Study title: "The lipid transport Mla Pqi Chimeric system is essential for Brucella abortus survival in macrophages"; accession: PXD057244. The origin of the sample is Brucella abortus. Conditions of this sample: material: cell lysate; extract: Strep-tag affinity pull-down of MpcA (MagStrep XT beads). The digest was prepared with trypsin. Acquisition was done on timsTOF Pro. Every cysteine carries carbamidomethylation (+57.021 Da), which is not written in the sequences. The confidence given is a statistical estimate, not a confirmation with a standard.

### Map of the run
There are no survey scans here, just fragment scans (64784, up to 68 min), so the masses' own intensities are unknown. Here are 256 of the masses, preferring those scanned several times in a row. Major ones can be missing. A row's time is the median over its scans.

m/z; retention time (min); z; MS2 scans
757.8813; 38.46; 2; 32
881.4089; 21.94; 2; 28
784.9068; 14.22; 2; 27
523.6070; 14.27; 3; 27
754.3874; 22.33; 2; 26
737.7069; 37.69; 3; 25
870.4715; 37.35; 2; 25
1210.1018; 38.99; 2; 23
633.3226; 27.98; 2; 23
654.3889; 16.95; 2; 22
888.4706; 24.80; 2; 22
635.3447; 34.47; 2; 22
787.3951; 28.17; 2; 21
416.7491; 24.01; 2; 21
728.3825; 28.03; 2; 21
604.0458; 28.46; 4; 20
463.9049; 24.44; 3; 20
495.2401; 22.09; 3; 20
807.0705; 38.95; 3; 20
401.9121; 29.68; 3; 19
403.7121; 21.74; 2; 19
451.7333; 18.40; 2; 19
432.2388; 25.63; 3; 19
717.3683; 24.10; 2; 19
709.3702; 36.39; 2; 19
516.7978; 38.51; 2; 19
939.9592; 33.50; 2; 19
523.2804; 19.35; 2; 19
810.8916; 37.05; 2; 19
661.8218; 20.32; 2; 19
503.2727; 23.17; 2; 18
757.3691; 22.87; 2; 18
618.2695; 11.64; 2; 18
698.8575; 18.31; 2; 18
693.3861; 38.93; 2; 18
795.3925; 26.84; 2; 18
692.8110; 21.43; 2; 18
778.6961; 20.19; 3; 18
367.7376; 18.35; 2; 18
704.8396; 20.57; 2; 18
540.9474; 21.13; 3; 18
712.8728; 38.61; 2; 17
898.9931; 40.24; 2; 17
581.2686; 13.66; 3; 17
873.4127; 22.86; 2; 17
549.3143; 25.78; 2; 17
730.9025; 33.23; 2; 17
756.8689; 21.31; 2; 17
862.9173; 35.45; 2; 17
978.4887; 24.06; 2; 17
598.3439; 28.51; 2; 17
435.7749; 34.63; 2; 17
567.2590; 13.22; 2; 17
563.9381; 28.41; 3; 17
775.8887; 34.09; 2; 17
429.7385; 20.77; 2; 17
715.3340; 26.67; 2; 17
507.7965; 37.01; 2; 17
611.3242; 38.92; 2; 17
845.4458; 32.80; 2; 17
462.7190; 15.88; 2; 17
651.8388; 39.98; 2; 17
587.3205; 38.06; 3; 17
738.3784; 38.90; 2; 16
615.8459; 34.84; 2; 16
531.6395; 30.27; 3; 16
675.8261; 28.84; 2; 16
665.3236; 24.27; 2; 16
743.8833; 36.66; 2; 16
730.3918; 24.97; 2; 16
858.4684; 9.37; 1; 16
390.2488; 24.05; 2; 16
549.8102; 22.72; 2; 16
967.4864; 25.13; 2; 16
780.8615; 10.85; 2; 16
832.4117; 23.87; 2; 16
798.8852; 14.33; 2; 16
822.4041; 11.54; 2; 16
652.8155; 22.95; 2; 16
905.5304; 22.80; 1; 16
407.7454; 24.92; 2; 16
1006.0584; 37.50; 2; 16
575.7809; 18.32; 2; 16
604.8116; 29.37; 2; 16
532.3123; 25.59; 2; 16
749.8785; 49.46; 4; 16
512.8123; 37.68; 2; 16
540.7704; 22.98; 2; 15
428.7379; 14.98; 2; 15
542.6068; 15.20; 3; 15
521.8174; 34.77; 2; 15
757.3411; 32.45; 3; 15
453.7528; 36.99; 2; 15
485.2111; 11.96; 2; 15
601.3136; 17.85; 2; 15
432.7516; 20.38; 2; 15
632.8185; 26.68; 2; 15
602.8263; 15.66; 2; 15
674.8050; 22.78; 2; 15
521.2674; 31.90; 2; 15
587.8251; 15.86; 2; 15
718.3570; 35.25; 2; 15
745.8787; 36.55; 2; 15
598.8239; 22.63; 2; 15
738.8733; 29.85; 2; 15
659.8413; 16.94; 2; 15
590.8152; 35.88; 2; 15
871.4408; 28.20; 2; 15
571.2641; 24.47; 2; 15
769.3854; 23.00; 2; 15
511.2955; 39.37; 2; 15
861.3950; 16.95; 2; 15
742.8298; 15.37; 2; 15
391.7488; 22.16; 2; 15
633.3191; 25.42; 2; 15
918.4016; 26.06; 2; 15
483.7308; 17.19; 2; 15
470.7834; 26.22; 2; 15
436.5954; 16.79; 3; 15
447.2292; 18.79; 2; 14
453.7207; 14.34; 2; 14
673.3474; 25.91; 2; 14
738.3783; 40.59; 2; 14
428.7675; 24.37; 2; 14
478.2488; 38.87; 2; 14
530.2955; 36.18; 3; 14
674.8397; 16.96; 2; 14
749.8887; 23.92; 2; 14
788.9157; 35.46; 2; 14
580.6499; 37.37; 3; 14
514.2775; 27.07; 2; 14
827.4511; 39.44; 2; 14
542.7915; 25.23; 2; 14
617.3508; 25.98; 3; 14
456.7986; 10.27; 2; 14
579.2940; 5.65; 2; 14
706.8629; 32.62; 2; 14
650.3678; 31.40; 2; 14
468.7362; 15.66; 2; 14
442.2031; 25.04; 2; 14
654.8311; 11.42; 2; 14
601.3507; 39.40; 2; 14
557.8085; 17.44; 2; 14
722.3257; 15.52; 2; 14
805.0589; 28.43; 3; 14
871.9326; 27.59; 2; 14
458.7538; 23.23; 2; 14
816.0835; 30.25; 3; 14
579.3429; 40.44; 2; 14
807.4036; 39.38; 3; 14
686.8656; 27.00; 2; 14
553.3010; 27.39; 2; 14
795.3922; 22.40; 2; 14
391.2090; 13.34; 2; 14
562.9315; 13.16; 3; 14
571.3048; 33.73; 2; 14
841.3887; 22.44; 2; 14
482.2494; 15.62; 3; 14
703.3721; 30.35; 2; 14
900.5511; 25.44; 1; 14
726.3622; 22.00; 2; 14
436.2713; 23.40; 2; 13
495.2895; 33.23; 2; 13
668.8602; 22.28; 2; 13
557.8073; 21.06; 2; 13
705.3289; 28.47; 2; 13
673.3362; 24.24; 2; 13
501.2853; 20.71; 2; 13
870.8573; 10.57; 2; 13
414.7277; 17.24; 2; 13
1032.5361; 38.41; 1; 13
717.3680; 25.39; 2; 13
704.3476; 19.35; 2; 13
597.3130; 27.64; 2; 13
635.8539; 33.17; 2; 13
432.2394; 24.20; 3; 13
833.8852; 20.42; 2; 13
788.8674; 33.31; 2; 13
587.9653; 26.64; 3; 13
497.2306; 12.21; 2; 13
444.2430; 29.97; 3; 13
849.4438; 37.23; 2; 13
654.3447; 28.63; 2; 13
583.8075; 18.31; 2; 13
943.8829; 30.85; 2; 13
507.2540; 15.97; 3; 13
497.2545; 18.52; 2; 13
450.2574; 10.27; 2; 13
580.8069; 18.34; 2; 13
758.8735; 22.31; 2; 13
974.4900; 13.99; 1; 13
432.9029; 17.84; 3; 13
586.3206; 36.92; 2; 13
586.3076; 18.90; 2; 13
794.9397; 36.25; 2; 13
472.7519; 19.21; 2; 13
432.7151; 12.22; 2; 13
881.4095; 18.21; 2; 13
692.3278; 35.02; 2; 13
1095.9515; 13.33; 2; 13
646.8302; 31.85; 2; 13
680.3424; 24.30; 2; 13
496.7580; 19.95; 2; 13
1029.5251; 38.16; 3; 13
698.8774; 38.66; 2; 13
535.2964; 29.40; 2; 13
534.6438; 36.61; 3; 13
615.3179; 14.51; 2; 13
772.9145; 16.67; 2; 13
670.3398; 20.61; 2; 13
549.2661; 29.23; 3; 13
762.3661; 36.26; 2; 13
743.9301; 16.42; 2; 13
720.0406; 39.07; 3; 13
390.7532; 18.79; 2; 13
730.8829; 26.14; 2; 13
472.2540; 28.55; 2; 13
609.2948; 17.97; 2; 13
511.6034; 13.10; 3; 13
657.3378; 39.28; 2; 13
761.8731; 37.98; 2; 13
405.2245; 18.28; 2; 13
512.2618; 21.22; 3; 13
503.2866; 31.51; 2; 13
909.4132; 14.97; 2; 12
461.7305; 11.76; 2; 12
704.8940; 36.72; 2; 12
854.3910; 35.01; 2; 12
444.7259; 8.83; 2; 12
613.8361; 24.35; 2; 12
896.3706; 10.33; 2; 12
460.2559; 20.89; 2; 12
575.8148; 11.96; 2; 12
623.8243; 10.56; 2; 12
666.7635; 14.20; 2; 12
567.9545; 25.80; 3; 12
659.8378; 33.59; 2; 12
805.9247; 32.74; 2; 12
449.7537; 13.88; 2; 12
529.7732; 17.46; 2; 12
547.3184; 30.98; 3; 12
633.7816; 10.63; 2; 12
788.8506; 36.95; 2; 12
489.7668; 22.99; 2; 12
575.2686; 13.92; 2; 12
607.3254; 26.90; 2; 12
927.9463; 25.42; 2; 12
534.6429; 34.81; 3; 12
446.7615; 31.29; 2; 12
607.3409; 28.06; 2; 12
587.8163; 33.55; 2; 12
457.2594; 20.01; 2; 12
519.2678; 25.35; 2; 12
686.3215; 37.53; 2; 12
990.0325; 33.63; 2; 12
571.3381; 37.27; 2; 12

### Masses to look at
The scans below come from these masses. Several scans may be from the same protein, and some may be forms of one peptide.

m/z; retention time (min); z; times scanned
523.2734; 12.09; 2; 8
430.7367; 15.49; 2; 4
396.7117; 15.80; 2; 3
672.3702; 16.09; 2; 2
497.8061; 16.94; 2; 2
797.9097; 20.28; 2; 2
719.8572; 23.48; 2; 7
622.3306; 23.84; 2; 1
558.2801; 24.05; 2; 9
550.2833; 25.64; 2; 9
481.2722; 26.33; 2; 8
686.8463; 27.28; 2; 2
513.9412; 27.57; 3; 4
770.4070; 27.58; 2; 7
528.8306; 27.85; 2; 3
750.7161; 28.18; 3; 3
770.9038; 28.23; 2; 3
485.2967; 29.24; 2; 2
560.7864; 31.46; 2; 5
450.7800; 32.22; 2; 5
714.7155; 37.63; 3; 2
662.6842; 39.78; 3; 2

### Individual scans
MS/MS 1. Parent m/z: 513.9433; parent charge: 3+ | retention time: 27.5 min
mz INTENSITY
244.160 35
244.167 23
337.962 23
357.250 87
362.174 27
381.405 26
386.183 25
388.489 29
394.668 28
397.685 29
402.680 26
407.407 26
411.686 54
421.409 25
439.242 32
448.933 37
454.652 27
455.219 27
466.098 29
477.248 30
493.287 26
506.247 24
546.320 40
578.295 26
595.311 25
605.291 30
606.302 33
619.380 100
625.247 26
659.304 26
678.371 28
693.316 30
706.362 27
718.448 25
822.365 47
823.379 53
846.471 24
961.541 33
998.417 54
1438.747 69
Top hit: TDAYKNEVYVLPK (confidence 0.99)
Source protein: Adenosylhomocysteinase (ahcY, Q57AG3)
Labelled peaks: 244.167 is y2, 357.250 is y3, 402.680 is b7-H2O²⁺, 411.686 is b7²⁺, 477.248 is internal AYKN, 619.380 is y5, 693.316 is b6, 718.448 is y6, 822.365 is b7, 961.541 is y8, 1438.747 is y12

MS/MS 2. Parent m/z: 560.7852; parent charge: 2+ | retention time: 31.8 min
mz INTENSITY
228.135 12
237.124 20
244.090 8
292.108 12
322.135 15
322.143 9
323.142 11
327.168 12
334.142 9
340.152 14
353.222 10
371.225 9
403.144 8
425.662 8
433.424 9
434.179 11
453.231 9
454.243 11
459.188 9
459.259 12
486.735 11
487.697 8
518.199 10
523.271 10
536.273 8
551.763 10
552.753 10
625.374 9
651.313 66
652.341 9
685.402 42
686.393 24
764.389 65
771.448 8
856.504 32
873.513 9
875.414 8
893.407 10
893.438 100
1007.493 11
Top hit: LNELEEFAR (confidence 0.99)
Source protein: PNPLA domain-containing protein (BruAb1_1082, Q57D59)
Labelled peaks: 228.135 is b2, 340.152 is b3-NH3, 453.231 is b4-NH3, 651.313 is y5, 764.389 is y6, 875.414 is b7, 893.438 is y7, 1007.493 is y8

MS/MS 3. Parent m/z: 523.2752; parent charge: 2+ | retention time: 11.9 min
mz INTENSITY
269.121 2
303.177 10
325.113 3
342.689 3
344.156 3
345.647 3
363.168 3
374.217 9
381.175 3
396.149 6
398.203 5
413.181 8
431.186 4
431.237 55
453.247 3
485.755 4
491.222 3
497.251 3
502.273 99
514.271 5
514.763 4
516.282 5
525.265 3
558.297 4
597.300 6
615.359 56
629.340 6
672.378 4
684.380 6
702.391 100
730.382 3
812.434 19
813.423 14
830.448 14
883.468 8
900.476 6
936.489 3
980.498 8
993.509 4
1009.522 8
Top hit: GSAQSLAGAGAR (confidence 0.99)
Source protein: Adenosylhomocysteinase (ahcY, Q57AG3)
Labelled peaks: 303.177 is y3, 342.689 is y8-H2O²⁺, 344.156 is b4, 374.217 is y4, 413.181 is b5-H2O, 431.186 is b5, 431.237 is y5, 485.755 is y11-H2O²⁺, 502.273 is y6, 514.271 is precursor-H2O²⁺, 514.763 is precursor-NH3²⁺, 597.300 is b7-H2O, 615.359 is y7, 684.380 is y8-H2O, 702.391 is y8, 812.434 is y9-H2O, 813.423 is y9-NH3, 830.448 is y9, 883.468 is y10-H2O

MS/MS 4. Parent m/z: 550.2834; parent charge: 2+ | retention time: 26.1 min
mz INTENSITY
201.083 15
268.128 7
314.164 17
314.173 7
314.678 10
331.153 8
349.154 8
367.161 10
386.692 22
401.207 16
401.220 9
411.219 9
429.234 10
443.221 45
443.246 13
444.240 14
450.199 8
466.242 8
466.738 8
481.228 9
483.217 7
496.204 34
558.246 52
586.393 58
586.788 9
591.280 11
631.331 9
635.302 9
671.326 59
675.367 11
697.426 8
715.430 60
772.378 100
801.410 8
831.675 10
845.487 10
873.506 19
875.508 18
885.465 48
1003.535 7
Top hit: DVITIDHMR (confidence 0.99)
Source protein: Adenosylhomocysteinase (ahcY, Q57AG3)
Labelled peaks: 386.692 is y6²⁺, 411.219 is b4-H2O, 429.234 is b4, 443.221 is y3, 558.246 is y4, 671.326 is y5, 772.378 is y6, 885.465 is y7

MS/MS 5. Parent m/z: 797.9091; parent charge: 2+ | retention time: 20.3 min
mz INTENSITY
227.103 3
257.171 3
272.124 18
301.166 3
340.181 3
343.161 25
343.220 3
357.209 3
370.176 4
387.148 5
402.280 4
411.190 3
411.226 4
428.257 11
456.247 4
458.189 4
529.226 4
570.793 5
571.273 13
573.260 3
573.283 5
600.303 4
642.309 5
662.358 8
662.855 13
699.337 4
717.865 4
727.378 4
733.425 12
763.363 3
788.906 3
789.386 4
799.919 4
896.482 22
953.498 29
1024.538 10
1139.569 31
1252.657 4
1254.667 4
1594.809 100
Top hit: AAEAIDAGYTETVKR (confidence 0.99)
Source protein: PNPLA domain-containing protein (BruAb1_1082, Q57D59)
Labelled peaks: 272.124 is b3, 343.161 is b4, 402.280 is y3, 456.247 is b5, 571.273 is b6, 642.309 is b7, 662.358 is y12²⁺, 662.855 is y12²⁺ isotope, 699.337 is b8, 717.865 is y13-H2O²⁺, 733.425 is y6, 788.906 is precursor-H2O²⁺, 789.386 is precursor-NH3²⁺, 896.482 is y7, 953.498 is y8, 1024.538 is y9, 1139.569 is y10, 1252.657 is y11, 1594.809 is precursor

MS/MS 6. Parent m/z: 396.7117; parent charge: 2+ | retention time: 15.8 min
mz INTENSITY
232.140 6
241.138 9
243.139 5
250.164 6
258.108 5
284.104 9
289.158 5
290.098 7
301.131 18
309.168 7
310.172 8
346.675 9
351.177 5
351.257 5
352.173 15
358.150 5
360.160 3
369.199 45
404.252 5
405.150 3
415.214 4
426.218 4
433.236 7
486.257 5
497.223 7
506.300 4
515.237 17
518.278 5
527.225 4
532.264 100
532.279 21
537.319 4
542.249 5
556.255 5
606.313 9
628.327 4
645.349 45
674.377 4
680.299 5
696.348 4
Top hit: unidentified

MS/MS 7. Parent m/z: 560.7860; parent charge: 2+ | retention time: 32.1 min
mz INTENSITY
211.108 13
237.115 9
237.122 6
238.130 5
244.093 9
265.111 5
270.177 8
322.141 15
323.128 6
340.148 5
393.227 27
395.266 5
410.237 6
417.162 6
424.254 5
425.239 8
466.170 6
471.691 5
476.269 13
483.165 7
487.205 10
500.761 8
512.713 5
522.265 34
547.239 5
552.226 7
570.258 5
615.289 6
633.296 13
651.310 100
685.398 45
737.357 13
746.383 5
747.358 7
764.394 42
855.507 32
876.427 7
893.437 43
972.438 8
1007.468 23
Same precursor as scan 2 and at about the same time. The peaks in common include that scan's y5, y6 and y7.
Top hit: LNELEEFAR (confidence 0.99)
Source protein: PNPLA domain-containing protein (BruAb1_1082, Q57D59)
Labelled peaks: 211.108 is b2-NH3, 244.093 is internal NE, 340.148 is b3-NH3, 393.227 is y3, 522.265 is y4, 633.296 is y5-H2O, 651.310 is y5, 746.383 is y6-H2O, 747.358 is y6-NH3, 764.394 is y6, 893.437 is y7, 1007.468 is y8

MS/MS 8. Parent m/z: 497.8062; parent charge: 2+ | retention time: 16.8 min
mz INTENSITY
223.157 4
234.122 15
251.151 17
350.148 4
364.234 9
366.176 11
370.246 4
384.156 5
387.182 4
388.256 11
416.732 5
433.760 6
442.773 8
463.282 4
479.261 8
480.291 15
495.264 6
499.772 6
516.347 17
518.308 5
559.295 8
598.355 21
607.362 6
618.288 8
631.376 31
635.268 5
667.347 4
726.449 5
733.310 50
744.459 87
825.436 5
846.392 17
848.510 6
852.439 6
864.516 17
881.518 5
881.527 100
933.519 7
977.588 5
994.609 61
Top hit: LHLDKLGAK (confidence 0.99)
Source protein: Adenosylhomocysteinase (ahcY, Q57AG3)
Labelled peaks: 223.157 is a2, 251.151 is b2, 364.234 is b3, 366.176 is internal HLD, 370.246 is y4-H2O, 388.256 is y4, 479.261 is b4, 516.347 is y5, 607.362 is b5, 631.376 is y6, 726.449 is y7-H2O, 744.459 is y7, 848.510 is b8, 881.518 is y8, 994.609 is precursor

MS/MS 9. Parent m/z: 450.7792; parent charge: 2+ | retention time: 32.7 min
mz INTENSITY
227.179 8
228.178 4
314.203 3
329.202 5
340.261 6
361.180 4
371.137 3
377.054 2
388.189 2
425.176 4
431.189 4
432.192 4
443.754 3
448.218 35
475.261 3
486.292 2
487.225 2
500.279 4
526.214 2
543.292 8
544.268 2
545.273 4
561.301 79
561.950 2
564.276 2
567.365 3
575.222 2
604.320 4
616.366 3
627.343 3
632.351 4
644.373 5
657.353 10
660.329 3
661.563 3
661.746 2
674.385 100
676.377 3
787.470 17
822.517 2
Top hit: LILLSEGR (confidence 0.99)
Source protein: Adenosylhomocysteinase (ahcY, Q57AG3)
Labelled peaks: 227.179 is b2, 340.261 is b3, 361.180 is y3, 431.189 is y4-NH3, 448.218 is y4, 543.292 is y5-H2O, 561.301 is y5, 657.353 is y6-NH3, 674.385 is y6, 787.470 is y7

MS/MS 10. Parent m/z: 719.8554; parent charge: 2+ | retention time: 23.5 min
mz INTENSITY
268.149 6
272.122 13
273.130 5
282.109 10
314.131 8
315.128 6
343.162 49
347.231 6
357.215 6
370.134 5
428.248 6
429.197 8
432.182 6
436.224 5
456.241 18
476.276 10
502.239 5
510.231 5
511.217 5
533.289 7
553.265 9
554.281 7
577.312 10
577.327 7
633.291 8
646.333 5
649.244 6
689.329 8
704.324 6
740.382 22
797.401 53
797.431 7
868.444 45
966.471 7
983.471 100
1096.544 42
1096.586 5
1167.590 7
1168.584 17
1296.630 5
Against scan 5, the neutral mass is about 156.11 Da lighter. Recurring here: scan 5's b3, b4 and b5. Shifted by that mass: that scan's y6 to 577.312 (y5 here), y7 to 740.382 (y6 here), y8 to 797.401 (y7 here), y9 to 868.444 (y8 here), y10 to 983.471 (y9 here).
Top hit: AAEAIDAGYTETVK (confidence 0.99)
Source protein: PNPLA domain-containing protein (BruAb1_1082, Q57D59)
Labelled peaks: 272.122 is b3, 343.162 is b4, 347.231 is y3, 428.248 is a5, 429.197 is internal EAID, 456.241 is b5, 476.276 is y4, 553.265 is b6-H2O, 577.312 is y5, 740.382 is y6, 797.401 is y7, 868.444 is y8, 983.471 is y9, 1096.544 is y10, 1167.590 is y11, 1296.630 is y12

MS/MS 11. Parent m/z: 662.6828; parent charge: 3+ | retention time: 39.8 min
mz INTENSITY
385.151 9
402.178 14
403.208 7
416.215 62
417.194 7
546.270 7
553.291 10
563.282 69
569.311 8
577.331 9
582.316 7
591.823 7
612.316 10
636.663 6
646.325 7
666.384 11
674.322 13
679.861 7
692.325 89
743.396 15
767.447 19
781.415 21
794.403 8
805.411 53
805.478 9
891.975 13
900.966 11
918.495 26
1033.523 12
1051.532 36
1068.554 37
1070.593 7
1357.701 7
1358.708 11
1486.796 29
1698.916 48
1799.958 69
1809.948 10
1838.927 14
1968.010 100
Top hit: WTNVKPQVDLIEFPDGK (confidence 0.99)
Source protein: Adenosylhomocysteinase (ahcY, Q57AG3)
Labelled peaks: 385.151 is b3-NH3, 402.178 is b3, 403.208 is y7²⁺, 416.215 is y4, 563.282 is y5, 582.316 is b10-H2O²⁺, 612.316 is b5-NH3, 666.384 is internal PQVDLI, 674.322 is y6-H2O, 692.325 is y6, 743.396 is y13²⁺, 805.411 is y7, 891.975 is y16-NH3²⁺, 918.495 is y8, 1033.523 is y9, 1051.532 is b9-NH3, 1068.554 is b9, 1357.701 is y12, 1358.708 is y12 isotope, 1698.916 is y15, 1799.958 is y16

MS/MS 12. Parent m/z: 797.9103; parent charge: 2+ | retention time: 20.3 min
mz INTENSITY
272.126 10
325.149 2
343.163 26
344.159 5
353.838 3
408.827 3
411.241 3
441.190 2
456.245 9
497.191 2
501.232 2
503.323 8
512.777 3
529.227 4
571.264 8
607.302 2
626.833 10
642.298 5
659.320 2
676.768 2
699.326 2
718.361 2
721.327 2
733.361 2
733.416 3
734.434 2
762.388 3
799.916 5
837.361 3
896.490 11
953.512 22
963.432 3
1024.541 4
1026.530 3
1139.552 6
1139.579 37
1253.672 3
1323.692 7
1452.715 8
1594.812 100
The same precursor as scan 5 and at about the same time. The peaks in common include that scan's b6, b7, b8, y6, y7, y8, y9 and y10.
Top hit: AAEAIDAGYTETVKR (confidence 0.99)
Source protein: PNPLA domain-containing protein (BruAb1_1082, Q57D59)
Labelled peaks: 272.126 is b3, 325.149 is b4-H2O, 343.163 is b4, 456.245 is b5, 503.323 is y4, 512.777 is y9²⁺, 571.264 is b6, 626.833 is y11²⁺, 642.298 is b7, 699.326 is b8, 718.361 is y13-NH3²⁺, 733.416 is y6, 762.388 is y14²⁺, 896.490 is y7, 953.512 is y8, 963.432 is b10, 1024.541 is y9, 1139.579 is y10, 1323.692 is y12, 1452.715 is y13, 1594.812 is precursor

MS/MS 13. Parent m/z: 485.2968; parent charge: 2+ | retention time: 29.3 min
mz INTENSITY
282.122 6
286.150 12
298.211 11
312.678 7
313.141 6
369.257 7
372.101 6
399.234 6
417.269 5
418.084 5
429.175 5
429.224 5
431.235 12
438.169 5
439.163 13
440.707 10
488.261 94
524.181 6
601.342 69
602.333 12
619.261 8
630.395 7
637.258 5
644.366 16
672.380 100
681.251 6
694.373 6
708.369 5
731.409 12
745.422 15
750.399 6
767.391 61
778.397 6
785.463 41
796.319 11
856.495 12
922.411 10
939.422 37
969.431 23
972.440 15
Top hit: IALALGGGAAR (confidence 0.99)
Source protein: PNPLA domain-containing protein (BruAb1_1082, Q57D59)
Labelled peaks: 298.211 is b3, 369.257 is b4, 431.235 is y5, 488.261 is y6, 601.342 is y7, 672.380 is y8, 785.463 is y9, 856.495 is y10

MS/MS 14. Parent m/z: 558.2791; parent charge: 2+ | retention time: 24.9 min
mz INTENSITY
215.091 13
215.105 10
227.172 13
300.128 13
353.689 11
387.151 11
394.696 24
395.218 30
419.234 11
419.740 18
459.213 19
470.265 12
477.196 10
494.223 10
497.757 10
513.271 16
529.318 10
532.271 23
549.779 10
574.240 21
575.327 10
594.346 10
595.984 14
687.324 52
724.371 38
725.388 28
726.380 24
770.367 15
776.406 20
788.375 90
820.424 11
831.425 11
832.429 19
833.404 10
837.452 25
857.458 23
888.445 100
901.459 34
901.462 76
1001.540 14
Relative to scan 4, the neutral mass is about 15.99 Da heavier. Moved by the same mass, divided by the ion's charge: scan 4's y3 to 459.213, y4 to 574.240, y5 to 687.324, y6 to 788.375, y6²⁺ to 394.696.
Top hit: DVITIDHM[+15.9949]R (confidence 0.99)
Source protein: Adenosylhomocysteinase (ahcY, Q57AG3)
Labelled peaks: 215.105 is b2, 394.696 is y6²⁺, 395.218 is y3-CH4SO, 459.213 is y3, 574.240 is y4, 687.324 is y5, 724.371 is y6-CH4SO, 770.367 is y6-H2O, 776.406 is b7-H2O, 788.375 is y6, 901.459 is y7

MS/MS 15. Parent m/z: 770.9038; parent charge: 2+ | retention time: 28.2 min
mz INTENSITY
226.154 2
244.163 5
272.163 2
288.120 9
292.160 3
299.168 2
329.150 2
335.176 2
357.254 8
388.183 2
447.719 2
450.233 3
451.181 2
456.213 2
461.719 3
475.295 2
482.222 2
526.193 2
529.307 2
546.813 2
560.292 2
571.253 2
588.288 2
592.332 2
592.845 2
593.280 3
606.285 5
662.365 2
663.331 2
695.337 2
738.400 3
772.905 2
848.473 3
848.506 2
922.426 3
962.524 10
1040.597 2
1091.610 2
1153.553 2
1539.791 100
Compared with scan 1, this peptide measures about 0.98 Da heavier. The peaks in common include scan 1's y2 and y3. Moved by the same mass: that scan's y8 to 962.524.
Top hit: TDAYKN[+0.9840]EVYVLPK (confidence 0.70) or other (confidence 0.30)
Source protein: Adenosylhomocysteinase (ahcY, Q57AG3), if the peptide is right
Labelled peaks: 226.154 is y2-H2O, 244.163 is y2, 288.120 is b3, 357.254 is y3, 451.181 is b4, 461.719 is b8²⁺, 922.426 is b8, 962.524 is y8

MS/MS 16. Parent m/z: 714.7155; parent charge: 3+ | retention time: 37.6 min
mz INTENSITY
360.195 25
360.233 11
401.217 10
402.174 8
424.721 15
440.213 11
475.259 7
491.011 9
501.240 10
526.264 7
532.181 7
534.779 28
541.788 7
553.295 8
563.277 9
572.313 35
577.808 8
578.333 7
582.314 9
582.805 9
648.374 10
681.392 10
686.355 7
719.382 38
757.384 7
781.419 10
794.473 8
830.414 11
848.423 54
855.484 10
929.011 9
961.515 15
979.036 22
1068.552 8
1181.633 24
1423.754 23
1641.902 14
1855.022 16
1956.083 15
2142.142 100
Relative to scan 11, the neutral mass is about 156.10 Da heavier. Recurring here: that scan's b3 and b9. Shifted by that mass: scan 11's y4 to 572.313 (y5 here), y5 to 719.382 (y6 here), y6 to 848.423 (y7 here), y7 to 961.515 (y8 here), y15 to 1855.022 (y16 here).
Top hit: WTNVKPQVDLIEFPDGKR (confidence 0.99)
Source protein: Adenosylhomocysteinase (ahcY, Q57AG3)
Labelled peaks: 360.195 is y6²⁺, 360.233 is y3, 402.174 is b3, 424.721 is y7²⁺, 440.213 is internal PQVD, 475.259 is y4, 501.240 is b4, 526.264 is b9-NH3²⁺, 534.779 is b9²⁺, 553.295 is internal PQVDL, 572.313 is y5, 582.314 is b10-H2O²⁺, 582.805 is b10-NH3²⁺, 719.382 is y6, 830.414 is y7-H2O, 848.423 is y7, 961.515 is y8, 1068.552 is b9, 1181.633 is b10, 1423.754 is b12, 1641.902 is y14, 1855.022 is y16, 1956.083 is y17, 2142.142 is precursor

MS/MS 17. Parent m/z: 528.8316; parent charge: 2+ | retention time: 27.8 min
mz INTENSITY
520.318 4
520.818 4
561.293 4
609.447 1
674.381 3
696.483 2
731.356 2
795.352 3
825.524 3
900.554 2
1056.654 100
Top hit: RLILLSEGR (confidence 0.90)
Source protein: Adenosylhomocysteinase (ahcY, Q57AG3)
Labelled peaks: 520.318 is precursor-NH3²⁺, 520.818 is precursor-NH3²⁺ isotope, 561.293 is y5, 609.447 is b5, 674.381 is y6, 696.483 is b6, 825.524 is b7, 900.554 is y8, 1056.654 is precursor

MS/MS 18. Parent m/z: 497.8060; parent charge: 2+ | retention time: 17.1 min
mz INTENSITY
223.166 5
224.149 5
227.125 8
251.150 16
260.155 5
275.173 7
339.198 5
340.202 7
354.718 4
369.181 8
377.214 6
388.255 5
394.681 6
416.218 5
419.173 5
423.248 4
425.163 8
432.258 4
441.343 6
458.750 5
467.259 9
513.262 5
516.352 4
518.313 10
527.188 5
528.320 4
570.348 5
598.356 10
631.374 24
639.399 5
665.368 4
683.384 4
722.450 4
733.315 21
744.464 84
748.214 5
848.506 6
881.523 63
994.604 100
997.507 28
Same precursor as scan 8 and at about the same time. The peaks in common include that scan's b2, b8, y4, y5, y6, y7 and y8.
Top hit: LHLDKLGAK (confidence 0.99)
Source protein: Adenosylhomocysteinase (ahcY, Q57AG3)
Labelled peaks: 251.150 is b2, 275.173 is y3, 388.255 is y4, 432.258 is y8-H2O²⁺, 516.352 is y5, 631.374 is y6, 744.464 is y7, 848.506 is b8, 881.523 is y8, 994.604 is precursor

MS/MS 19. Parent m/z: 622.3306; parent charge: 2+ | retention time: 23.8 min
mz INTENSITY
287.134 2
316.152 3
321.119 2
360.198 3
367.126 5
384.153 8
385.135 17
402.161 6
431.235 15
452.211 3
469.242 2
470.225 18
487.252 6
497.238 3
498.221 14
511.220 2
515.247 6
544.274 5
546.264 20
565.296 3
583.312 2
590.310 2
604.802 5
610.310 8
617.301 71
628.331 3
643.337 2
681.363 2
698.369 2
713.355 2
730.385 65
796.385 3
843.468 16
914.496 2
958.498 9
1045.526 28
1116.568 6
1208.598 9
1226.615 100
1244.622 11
Top hit: TDALLEGIAANR (confidence 0.70) or other (confidence 0.30)
Source protein: Uncharacterized protein (BruAb2_0520, Q578J5), if the peptide is right
Labelled peaks: 360.198 is y3, 431.235 is y4, 643.337 is b6, 713.355 is y7-NH3, 730.385 is y7, 843.468 is y8

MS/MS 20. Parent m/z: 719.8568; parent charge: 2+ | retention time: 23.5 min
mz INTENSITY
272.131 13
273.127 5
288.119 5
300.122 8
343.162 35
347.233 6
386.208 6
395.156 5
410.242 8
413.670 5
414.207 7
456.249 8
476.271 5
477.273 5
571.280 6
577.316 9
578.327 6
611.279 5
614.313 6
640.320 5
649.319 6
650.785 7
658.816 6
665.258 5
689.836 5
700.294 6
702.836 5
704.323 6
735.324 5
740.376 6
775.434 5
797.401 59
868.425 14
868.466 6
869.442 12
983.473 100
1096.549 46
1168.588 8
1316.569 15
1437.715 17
Same precursor as scan 10 and at about the same time. Recurring here: that scan's y3, y4, y5, y6, y7, y8, y9 and y10.
Top hit: AAEAIDAGYTETVK (confidence 0.99)
Source protein: PNPLA domain-containing protein (BruAb1_1082, Q57D59)
Labelled peaks: 343.162 is b4, 347.233 is y3, 456.249 is b5, 476.271 is y4, 571.280 is b6, 577.316 is y5, 740.376 is y6, 797.401 is y7, 868.425 is y8, 983.473 is y9, 1096.549 is y10

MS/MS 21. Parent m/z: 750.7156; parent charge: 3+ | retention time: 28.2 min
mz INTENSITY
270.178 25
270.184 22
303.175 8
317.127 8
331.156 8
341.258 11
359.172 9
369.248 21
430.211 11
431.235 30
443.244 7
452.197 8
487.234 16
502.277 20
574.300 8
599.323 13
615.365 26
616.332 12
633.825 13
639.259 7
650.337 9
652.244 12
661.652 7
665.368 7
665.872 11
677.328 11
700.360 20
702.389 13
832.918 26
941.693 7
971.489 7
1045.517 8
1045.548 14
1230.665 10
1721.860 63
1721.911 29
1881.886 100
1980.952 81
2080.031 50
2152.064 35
Relative to scan 3, this peptide measures about 1204.59 Da heavier. The peaks in common include that scan's y3, y5, y6, y7 and y8.
Top hit: VAVVCGYGDVGKGSAQSLAGAGAR (confidence 0.99)
Source protein: Adenosylhomocysteinase (ahcY, Q57AG3)
Labelled peaks: 270.184 is b3, 303.175 is y3, 317.127 is internal VCG, 341.258 is a4, 369.248 is b4, 430.211 is internal AVVC, 431.235 is y5, 502.277 is y6, 615.365 is y7, 665.368 is y15²⁺, 665.872 is y15²⁺ isotope, 702.389 is y8, 832.918 is y18²⁺, 971.489 is y11-NH3, 1045.548 is y12, 1230.665 is y14, 1721.860 is y19, 1881.886 is y20, 1980.952 is y21, 2080.031 is y22

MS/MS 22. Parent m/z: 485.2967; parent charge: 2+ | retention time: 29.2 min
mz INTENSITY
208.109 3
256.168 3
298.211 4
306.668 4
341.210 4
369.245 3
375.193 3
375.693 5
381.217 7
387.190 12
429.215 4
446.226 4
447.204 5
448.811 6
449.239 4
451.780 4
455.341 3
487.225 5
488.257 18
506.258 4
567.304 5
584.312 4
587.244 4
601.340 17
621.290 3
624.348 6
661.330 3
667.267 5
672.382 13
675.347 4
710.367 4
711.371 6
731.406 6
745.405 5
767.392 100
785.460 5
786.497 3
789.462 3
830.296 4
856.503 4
Same precursor as scan 13 and at about the same time. Shared peaks include that scan's b3, y6, y7, y8, y9 and y10.
Top hit: IALALGGGAAR (confidence 0.99)
Source protein: PNPLA domain-containing protein (BruAb1_1082, Q57D59)
Labelled peaks: 298.211 is b3, 369.245 is b4, 488.257 is y6, 584.312 is y7-NH3, 601.340 is y7, 672.382 is y8, 785.460 is y9, 856.503 is y10

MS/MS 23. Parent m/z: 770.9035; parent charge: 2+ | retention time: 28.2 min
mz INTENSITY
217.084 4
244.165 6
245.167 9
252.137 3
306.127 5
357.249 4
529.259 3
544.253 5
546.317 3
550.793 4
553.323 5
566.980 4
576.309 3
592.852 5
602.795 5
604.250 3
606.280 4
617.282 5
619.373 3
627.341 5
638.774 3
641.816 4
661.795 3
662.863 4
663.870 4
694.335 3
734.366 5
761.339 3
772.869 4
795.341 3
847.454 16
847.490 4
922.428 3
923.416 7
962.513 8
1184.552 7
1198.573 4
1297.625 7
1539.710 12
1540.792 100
Against scan 1, this peptide measures about 0.98 Da heavier. Shared peaks include that scan's y2, y3 and y5. Shifted by that mass: scan 1's y8 to 962.513.
Top hit: TDAYKN[+0.9840]EVYVLPK (confidence 0.99)
Source protein: Adenosylhomocysteinase (ahcY, Q57AG3)
Labelled peaks: 217.084 is b2, 244.165 is y2, 357.249 is y3, 619.373 is y5, 627.341 is y10²⁺, 662.863 is y11²⁺, 847.490 is y7, 922.428 is b8, 962.513 is y8, 1184.552 is b10, 1297.625 is b11, 1540.792 is precursor

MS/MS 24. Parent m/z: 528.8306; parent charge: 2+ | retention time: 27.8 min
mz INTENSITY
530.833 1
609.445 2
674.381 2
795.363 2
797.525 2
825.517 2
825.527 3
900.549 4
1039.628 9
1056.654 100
Same precursor as scan 17 and at about the same time. The peaks in common include that scan's b5, b7, y6 and y8.
Top hit: RLILLSEGR (confidence 0.90)
Source protein: Adenosylhomocysteinase (ahcY, Q57AG3)
Labelled peaks: 609.445 is b5, 674.381 is y6, 797.525 is a7, 825.517 is b7, 900.549 is y8, 1056.654 is precursor

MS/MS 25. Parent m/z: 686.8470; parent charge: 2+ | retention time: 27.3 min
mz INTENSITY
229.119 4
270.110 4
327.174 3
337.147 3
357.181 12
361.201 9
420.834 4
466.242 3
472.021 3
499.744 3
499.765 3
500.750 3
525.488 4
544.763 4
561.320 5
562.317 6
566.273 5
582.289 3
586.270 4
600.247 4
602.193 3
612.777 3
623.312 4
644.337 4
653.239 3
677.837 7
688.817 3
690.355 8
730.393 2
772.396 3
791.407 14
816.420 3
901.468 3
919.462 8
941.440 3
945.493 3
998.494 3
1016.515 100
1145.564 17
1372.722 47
Top hit: no peptide assigned

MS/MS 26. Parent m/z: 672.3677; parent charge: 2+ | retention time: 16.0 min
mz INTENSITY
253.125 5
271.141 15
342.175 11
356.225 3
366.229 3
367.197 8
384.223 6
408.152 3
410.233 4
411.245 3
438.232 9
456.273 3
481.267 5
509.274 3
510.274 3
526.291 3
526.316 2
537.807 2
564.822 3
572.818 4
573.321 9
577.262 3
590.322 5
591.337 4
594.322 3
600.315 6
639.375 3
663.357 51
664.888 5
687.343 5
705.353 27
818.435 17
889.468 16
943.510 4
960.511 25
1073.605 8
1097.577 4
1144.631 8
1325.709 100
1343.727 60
Top hit: no peptide assigned

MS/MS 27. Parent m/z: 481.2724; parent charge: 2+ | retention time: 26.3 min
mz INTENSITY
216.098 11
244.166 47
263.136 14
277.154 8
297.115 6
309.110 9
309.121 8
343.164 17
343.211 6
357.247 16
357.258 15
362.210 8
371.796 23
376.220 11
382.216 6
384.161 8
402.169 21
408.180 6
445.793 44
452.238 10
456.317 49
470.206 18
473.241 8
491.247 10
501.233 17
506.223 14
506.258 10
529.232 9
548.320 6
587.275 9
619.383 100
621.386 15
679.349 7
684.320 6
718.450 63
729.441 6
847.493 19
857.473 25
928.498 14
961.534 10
Against scan 1, this peptide measures about 578.28 Da lighter. Shared peaks include scan 1's y2, y3, y5 and y6.
Top hit: NEVYVLPK (confidence 0.99)
Source protein: Adenosylhomocysteinase (ahcY, Q57AG3)
Labelled peaks: 216.098 is a2, 244.166 is y2, 343.164 is b3, 357.247 is y3, 362.210 is internal VYV, 456.317 is y4, 491.247 is internal EVYV, 506.223 is b4, 587.275 is b5-H2O, 619.383 is y5, 718.450 is y6, 847.493 is y7, 961.534 is precursor

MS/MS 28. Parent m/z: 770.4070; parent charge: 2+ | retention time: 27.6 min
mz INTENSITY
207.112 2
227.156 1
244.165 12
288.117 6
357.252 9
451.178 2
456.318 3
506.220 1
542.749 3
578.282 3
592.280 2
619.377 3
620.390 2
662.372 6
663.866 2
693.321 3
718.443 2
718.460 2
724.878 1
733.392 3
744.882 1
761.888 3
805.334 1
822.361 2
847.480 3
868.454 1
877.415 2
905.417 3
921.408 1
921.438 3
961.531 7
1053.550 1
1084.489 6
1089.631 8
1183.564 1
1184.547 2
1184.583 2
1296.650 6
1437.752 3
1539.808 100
Same neutral mass as scan 1, in a different charge state and at about the same time. The peaks in common include scan 1's b6, b7, y2, y3, y5, y6 and y8.
Top hit: TDAYKNEVYVLPK (confidence 0.99)
Source protein: Adenosylhomocysteinase (ahcY, Q57AG3)
Labelled peaks: 244.165 is y2, 288.117 is b3, 357.252 is y3, 451.178 is b4, 456.318 is y4, 506.220 is internal NEVY, 542.749 is b9²⁺, 592.280 is b10²⁺, 619.377 is y5, 662.372 is y11²⁺, 693.321 is b6, 718.443 is y6, 761.888 is precursor-NH3²⁺, 805.334 is b7-NH3, 822.361 is b7, 847.480 is y7, 921.438 is b8, 961.531 is y8, 1084.489 is b9, 1089.631 is y9, 1183.564 is b10, 1296.650 is b11, 1539.808 is precursor

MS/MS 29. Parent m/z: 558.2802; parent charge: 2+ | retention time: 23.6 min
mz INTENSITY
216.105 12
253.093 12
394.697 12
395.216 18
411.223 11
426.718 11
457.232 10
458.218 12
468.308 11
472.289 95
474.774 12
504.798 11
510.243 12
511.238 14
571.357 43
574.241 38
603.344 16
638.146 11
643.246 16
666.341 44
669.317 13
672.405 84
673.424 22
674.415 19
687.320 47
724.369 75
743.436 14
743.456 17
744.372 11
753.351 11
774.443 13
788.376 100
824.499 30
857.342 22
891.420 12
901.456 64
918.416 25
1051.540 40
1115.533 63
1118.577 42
Same precursor as scan 14. Recurring here: that scan's y4, y5, y6, y6²⁺ and y7.
Top hit: DVITIDHM[+15.9949]R (confidence 0.99)
Source protein: Adenosylhomocysteinase (ahcY, Q57AG3)
Labelled peaks: 394.697 is y6²⁺, 395.216 is y3-CH4SO, 411.223 is b4-H2O, 510.243 is y4-CH4SO, 574.241 is y4, 669.317 is y5-H2O, 687.320 is y5, 724.369 is y6-CH4SO, 788.376 is y6, 901.456 is y7

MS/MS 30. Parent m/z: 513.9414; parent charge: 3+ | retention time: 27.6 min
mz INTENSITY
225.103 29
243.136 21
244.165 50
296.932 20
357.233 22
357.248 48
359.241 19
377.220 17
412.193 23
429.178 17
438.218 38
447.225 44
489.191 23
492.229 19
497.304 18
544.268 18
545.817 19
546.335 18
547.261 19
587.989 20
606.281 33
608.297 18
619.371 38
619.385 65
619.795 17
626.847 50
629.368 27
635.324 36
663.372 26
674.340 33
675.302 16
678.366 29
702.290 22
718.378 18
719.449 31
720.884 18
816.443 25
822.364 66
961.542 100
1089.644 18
Same neutral mass as scan 28, at another charge and at about the same time. Shared peaks include that scan's b7, y2, y3, y5, y8 and y9.
Top hit: TDAYKNEVYVLPK (confidence 0.99)
Source protein: Adenosylhomocysteinase (ahcY, Q57AG3)
Labelled peaks: 244.165 is y2, 357.248 is y3, 619.385 is y5, 626.847 is y10²⁺, 675.302 is b6-H2O, 822.364 is b7, 961.542 is y8, 1089.644 is y9

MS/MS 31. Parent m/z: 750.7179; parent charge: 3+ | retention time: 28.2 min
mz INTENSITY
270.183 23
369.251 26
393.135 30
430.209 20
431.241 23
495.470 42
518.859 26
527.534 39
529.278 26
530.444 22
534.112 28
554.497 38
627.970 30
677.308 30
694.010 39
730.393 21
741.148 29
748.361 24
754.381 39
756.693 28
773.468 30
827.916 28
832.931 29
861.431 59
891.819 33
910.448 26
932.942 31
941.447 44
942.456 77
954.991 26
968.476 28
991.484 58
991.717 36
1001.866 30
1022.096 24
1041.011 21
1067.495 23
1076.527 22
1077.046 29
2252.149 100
The same precursor as scan 21 and at about the same time. Recurring here: scan 21's b3, b4, y5 and y18²⁺.
Top hit: VAVVCGYGDVGKGSAQSLAGAGAR (confidence 0.60) or other (confidence 0.40)
Source protein: Adenosylhomocysteinase (ahcY, Q57AG3), if the peptide is right
Labelled peaks: 270.183 is b3, 369.251 is b4, 430.209 is internal AVVC, 431.241 is y5, 529.278 is b5, 694.010 is y22³⁺, 832.931 is y18²⁺, 861.431 is y19²⁺, 910.448 is b19²⁺, 932.942 is y20-NH3²⁺, 941.447 is y20²⁺

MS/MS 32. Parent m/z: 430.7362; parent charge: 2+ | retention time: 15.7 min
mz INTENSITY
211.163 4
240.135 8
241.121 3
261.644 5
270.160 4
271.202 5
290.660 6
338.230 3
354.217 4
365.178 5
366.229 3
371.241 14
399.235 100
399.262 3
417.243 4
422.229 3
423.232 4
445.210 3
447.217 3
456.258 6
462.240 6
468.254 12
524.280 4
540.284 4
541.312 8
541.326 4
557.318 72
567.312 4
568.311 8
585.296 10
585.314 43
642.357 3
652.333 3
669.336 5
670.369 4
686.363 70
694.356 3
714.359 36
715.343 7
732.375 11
Top hit: no reliable match

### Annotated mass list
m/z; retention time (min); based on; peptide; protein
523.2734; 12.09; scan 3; GSAQSLAGAGAR; ahcY
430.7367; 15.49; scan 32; unknown; -
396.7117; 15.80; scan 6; unknown; -
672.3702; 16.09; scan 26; unknown; -
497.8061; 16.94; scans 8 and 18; LHLDKLGAK; ahcY
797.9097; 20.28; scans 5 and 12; AAEAIDAGYTETVKR; PNPLA domain-containing protein (Q57D59)
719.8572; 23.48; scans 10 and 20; AAEAIDAGYTETVK; PNPLA domain-containing protein (Q57D59)
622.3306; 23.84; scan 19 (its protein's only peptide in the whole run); TDALLEGIAANR (uncertain); Uncharacterized protein (Q578J5), if the peptide is right (rests on one peptide)
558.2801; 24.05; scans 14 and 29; DVITIDHM[+15.9949]R; ahcY
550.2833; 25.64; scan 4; DVITIDHMR; ahcY
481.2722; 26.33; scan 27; NEVYVLPK; ahcY
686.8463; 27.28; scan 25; unknown; -
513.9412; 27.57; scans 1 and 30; TDAYKNEVYVLPK; ahcY
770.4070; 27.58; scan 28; TDAYKNEVYVLPK; ahcY
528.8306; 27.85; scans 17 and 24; RLILLSEGR; ahcY
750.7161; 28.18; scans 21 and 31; VAVVCGYGDVGKGSAQSLAGAGAR; ahcY
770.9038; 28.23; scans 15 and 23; TDAYKN[+0.9840]EVYVLPK; ahcY
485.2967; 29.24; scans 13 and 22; IALALGGGAAR; PNPLA domain-containing protein (Q57D59)
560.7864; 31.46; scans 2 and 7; LNELEEFAR; PNPLA domain-containing protein (Q57D59)
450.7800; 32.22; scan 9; LILLSEGR; ahcY
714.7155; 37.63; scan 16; WTNVKPQVDLIEFPDGKR; ahcY
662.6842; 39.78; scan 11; WTNVKPQVDLIEFPDGK; ahcY

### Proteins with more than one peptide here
- Scans 1, 3, 4, 8, 9, 11, 14, 16, 17, 18, 21, 23, 24, 27, 28, 29 and 30: 10 peptides of Adenosylhomocysteinase (ahcY, Q57AG3). These scans cover residues 251-274, 316-324, 352-377, 410-422 and 431-439 of its 466 residues. Scans 15 and 31 may belong here too.
- Scans 2, 5, 7, 10, 12, 13, 20 and 22: 4 peptides of PNPLA domain-containing protein (BruAb1_1082, Q57D59). These scans cover residues 36-46, 85-93 and 289-303 of its 315 residues.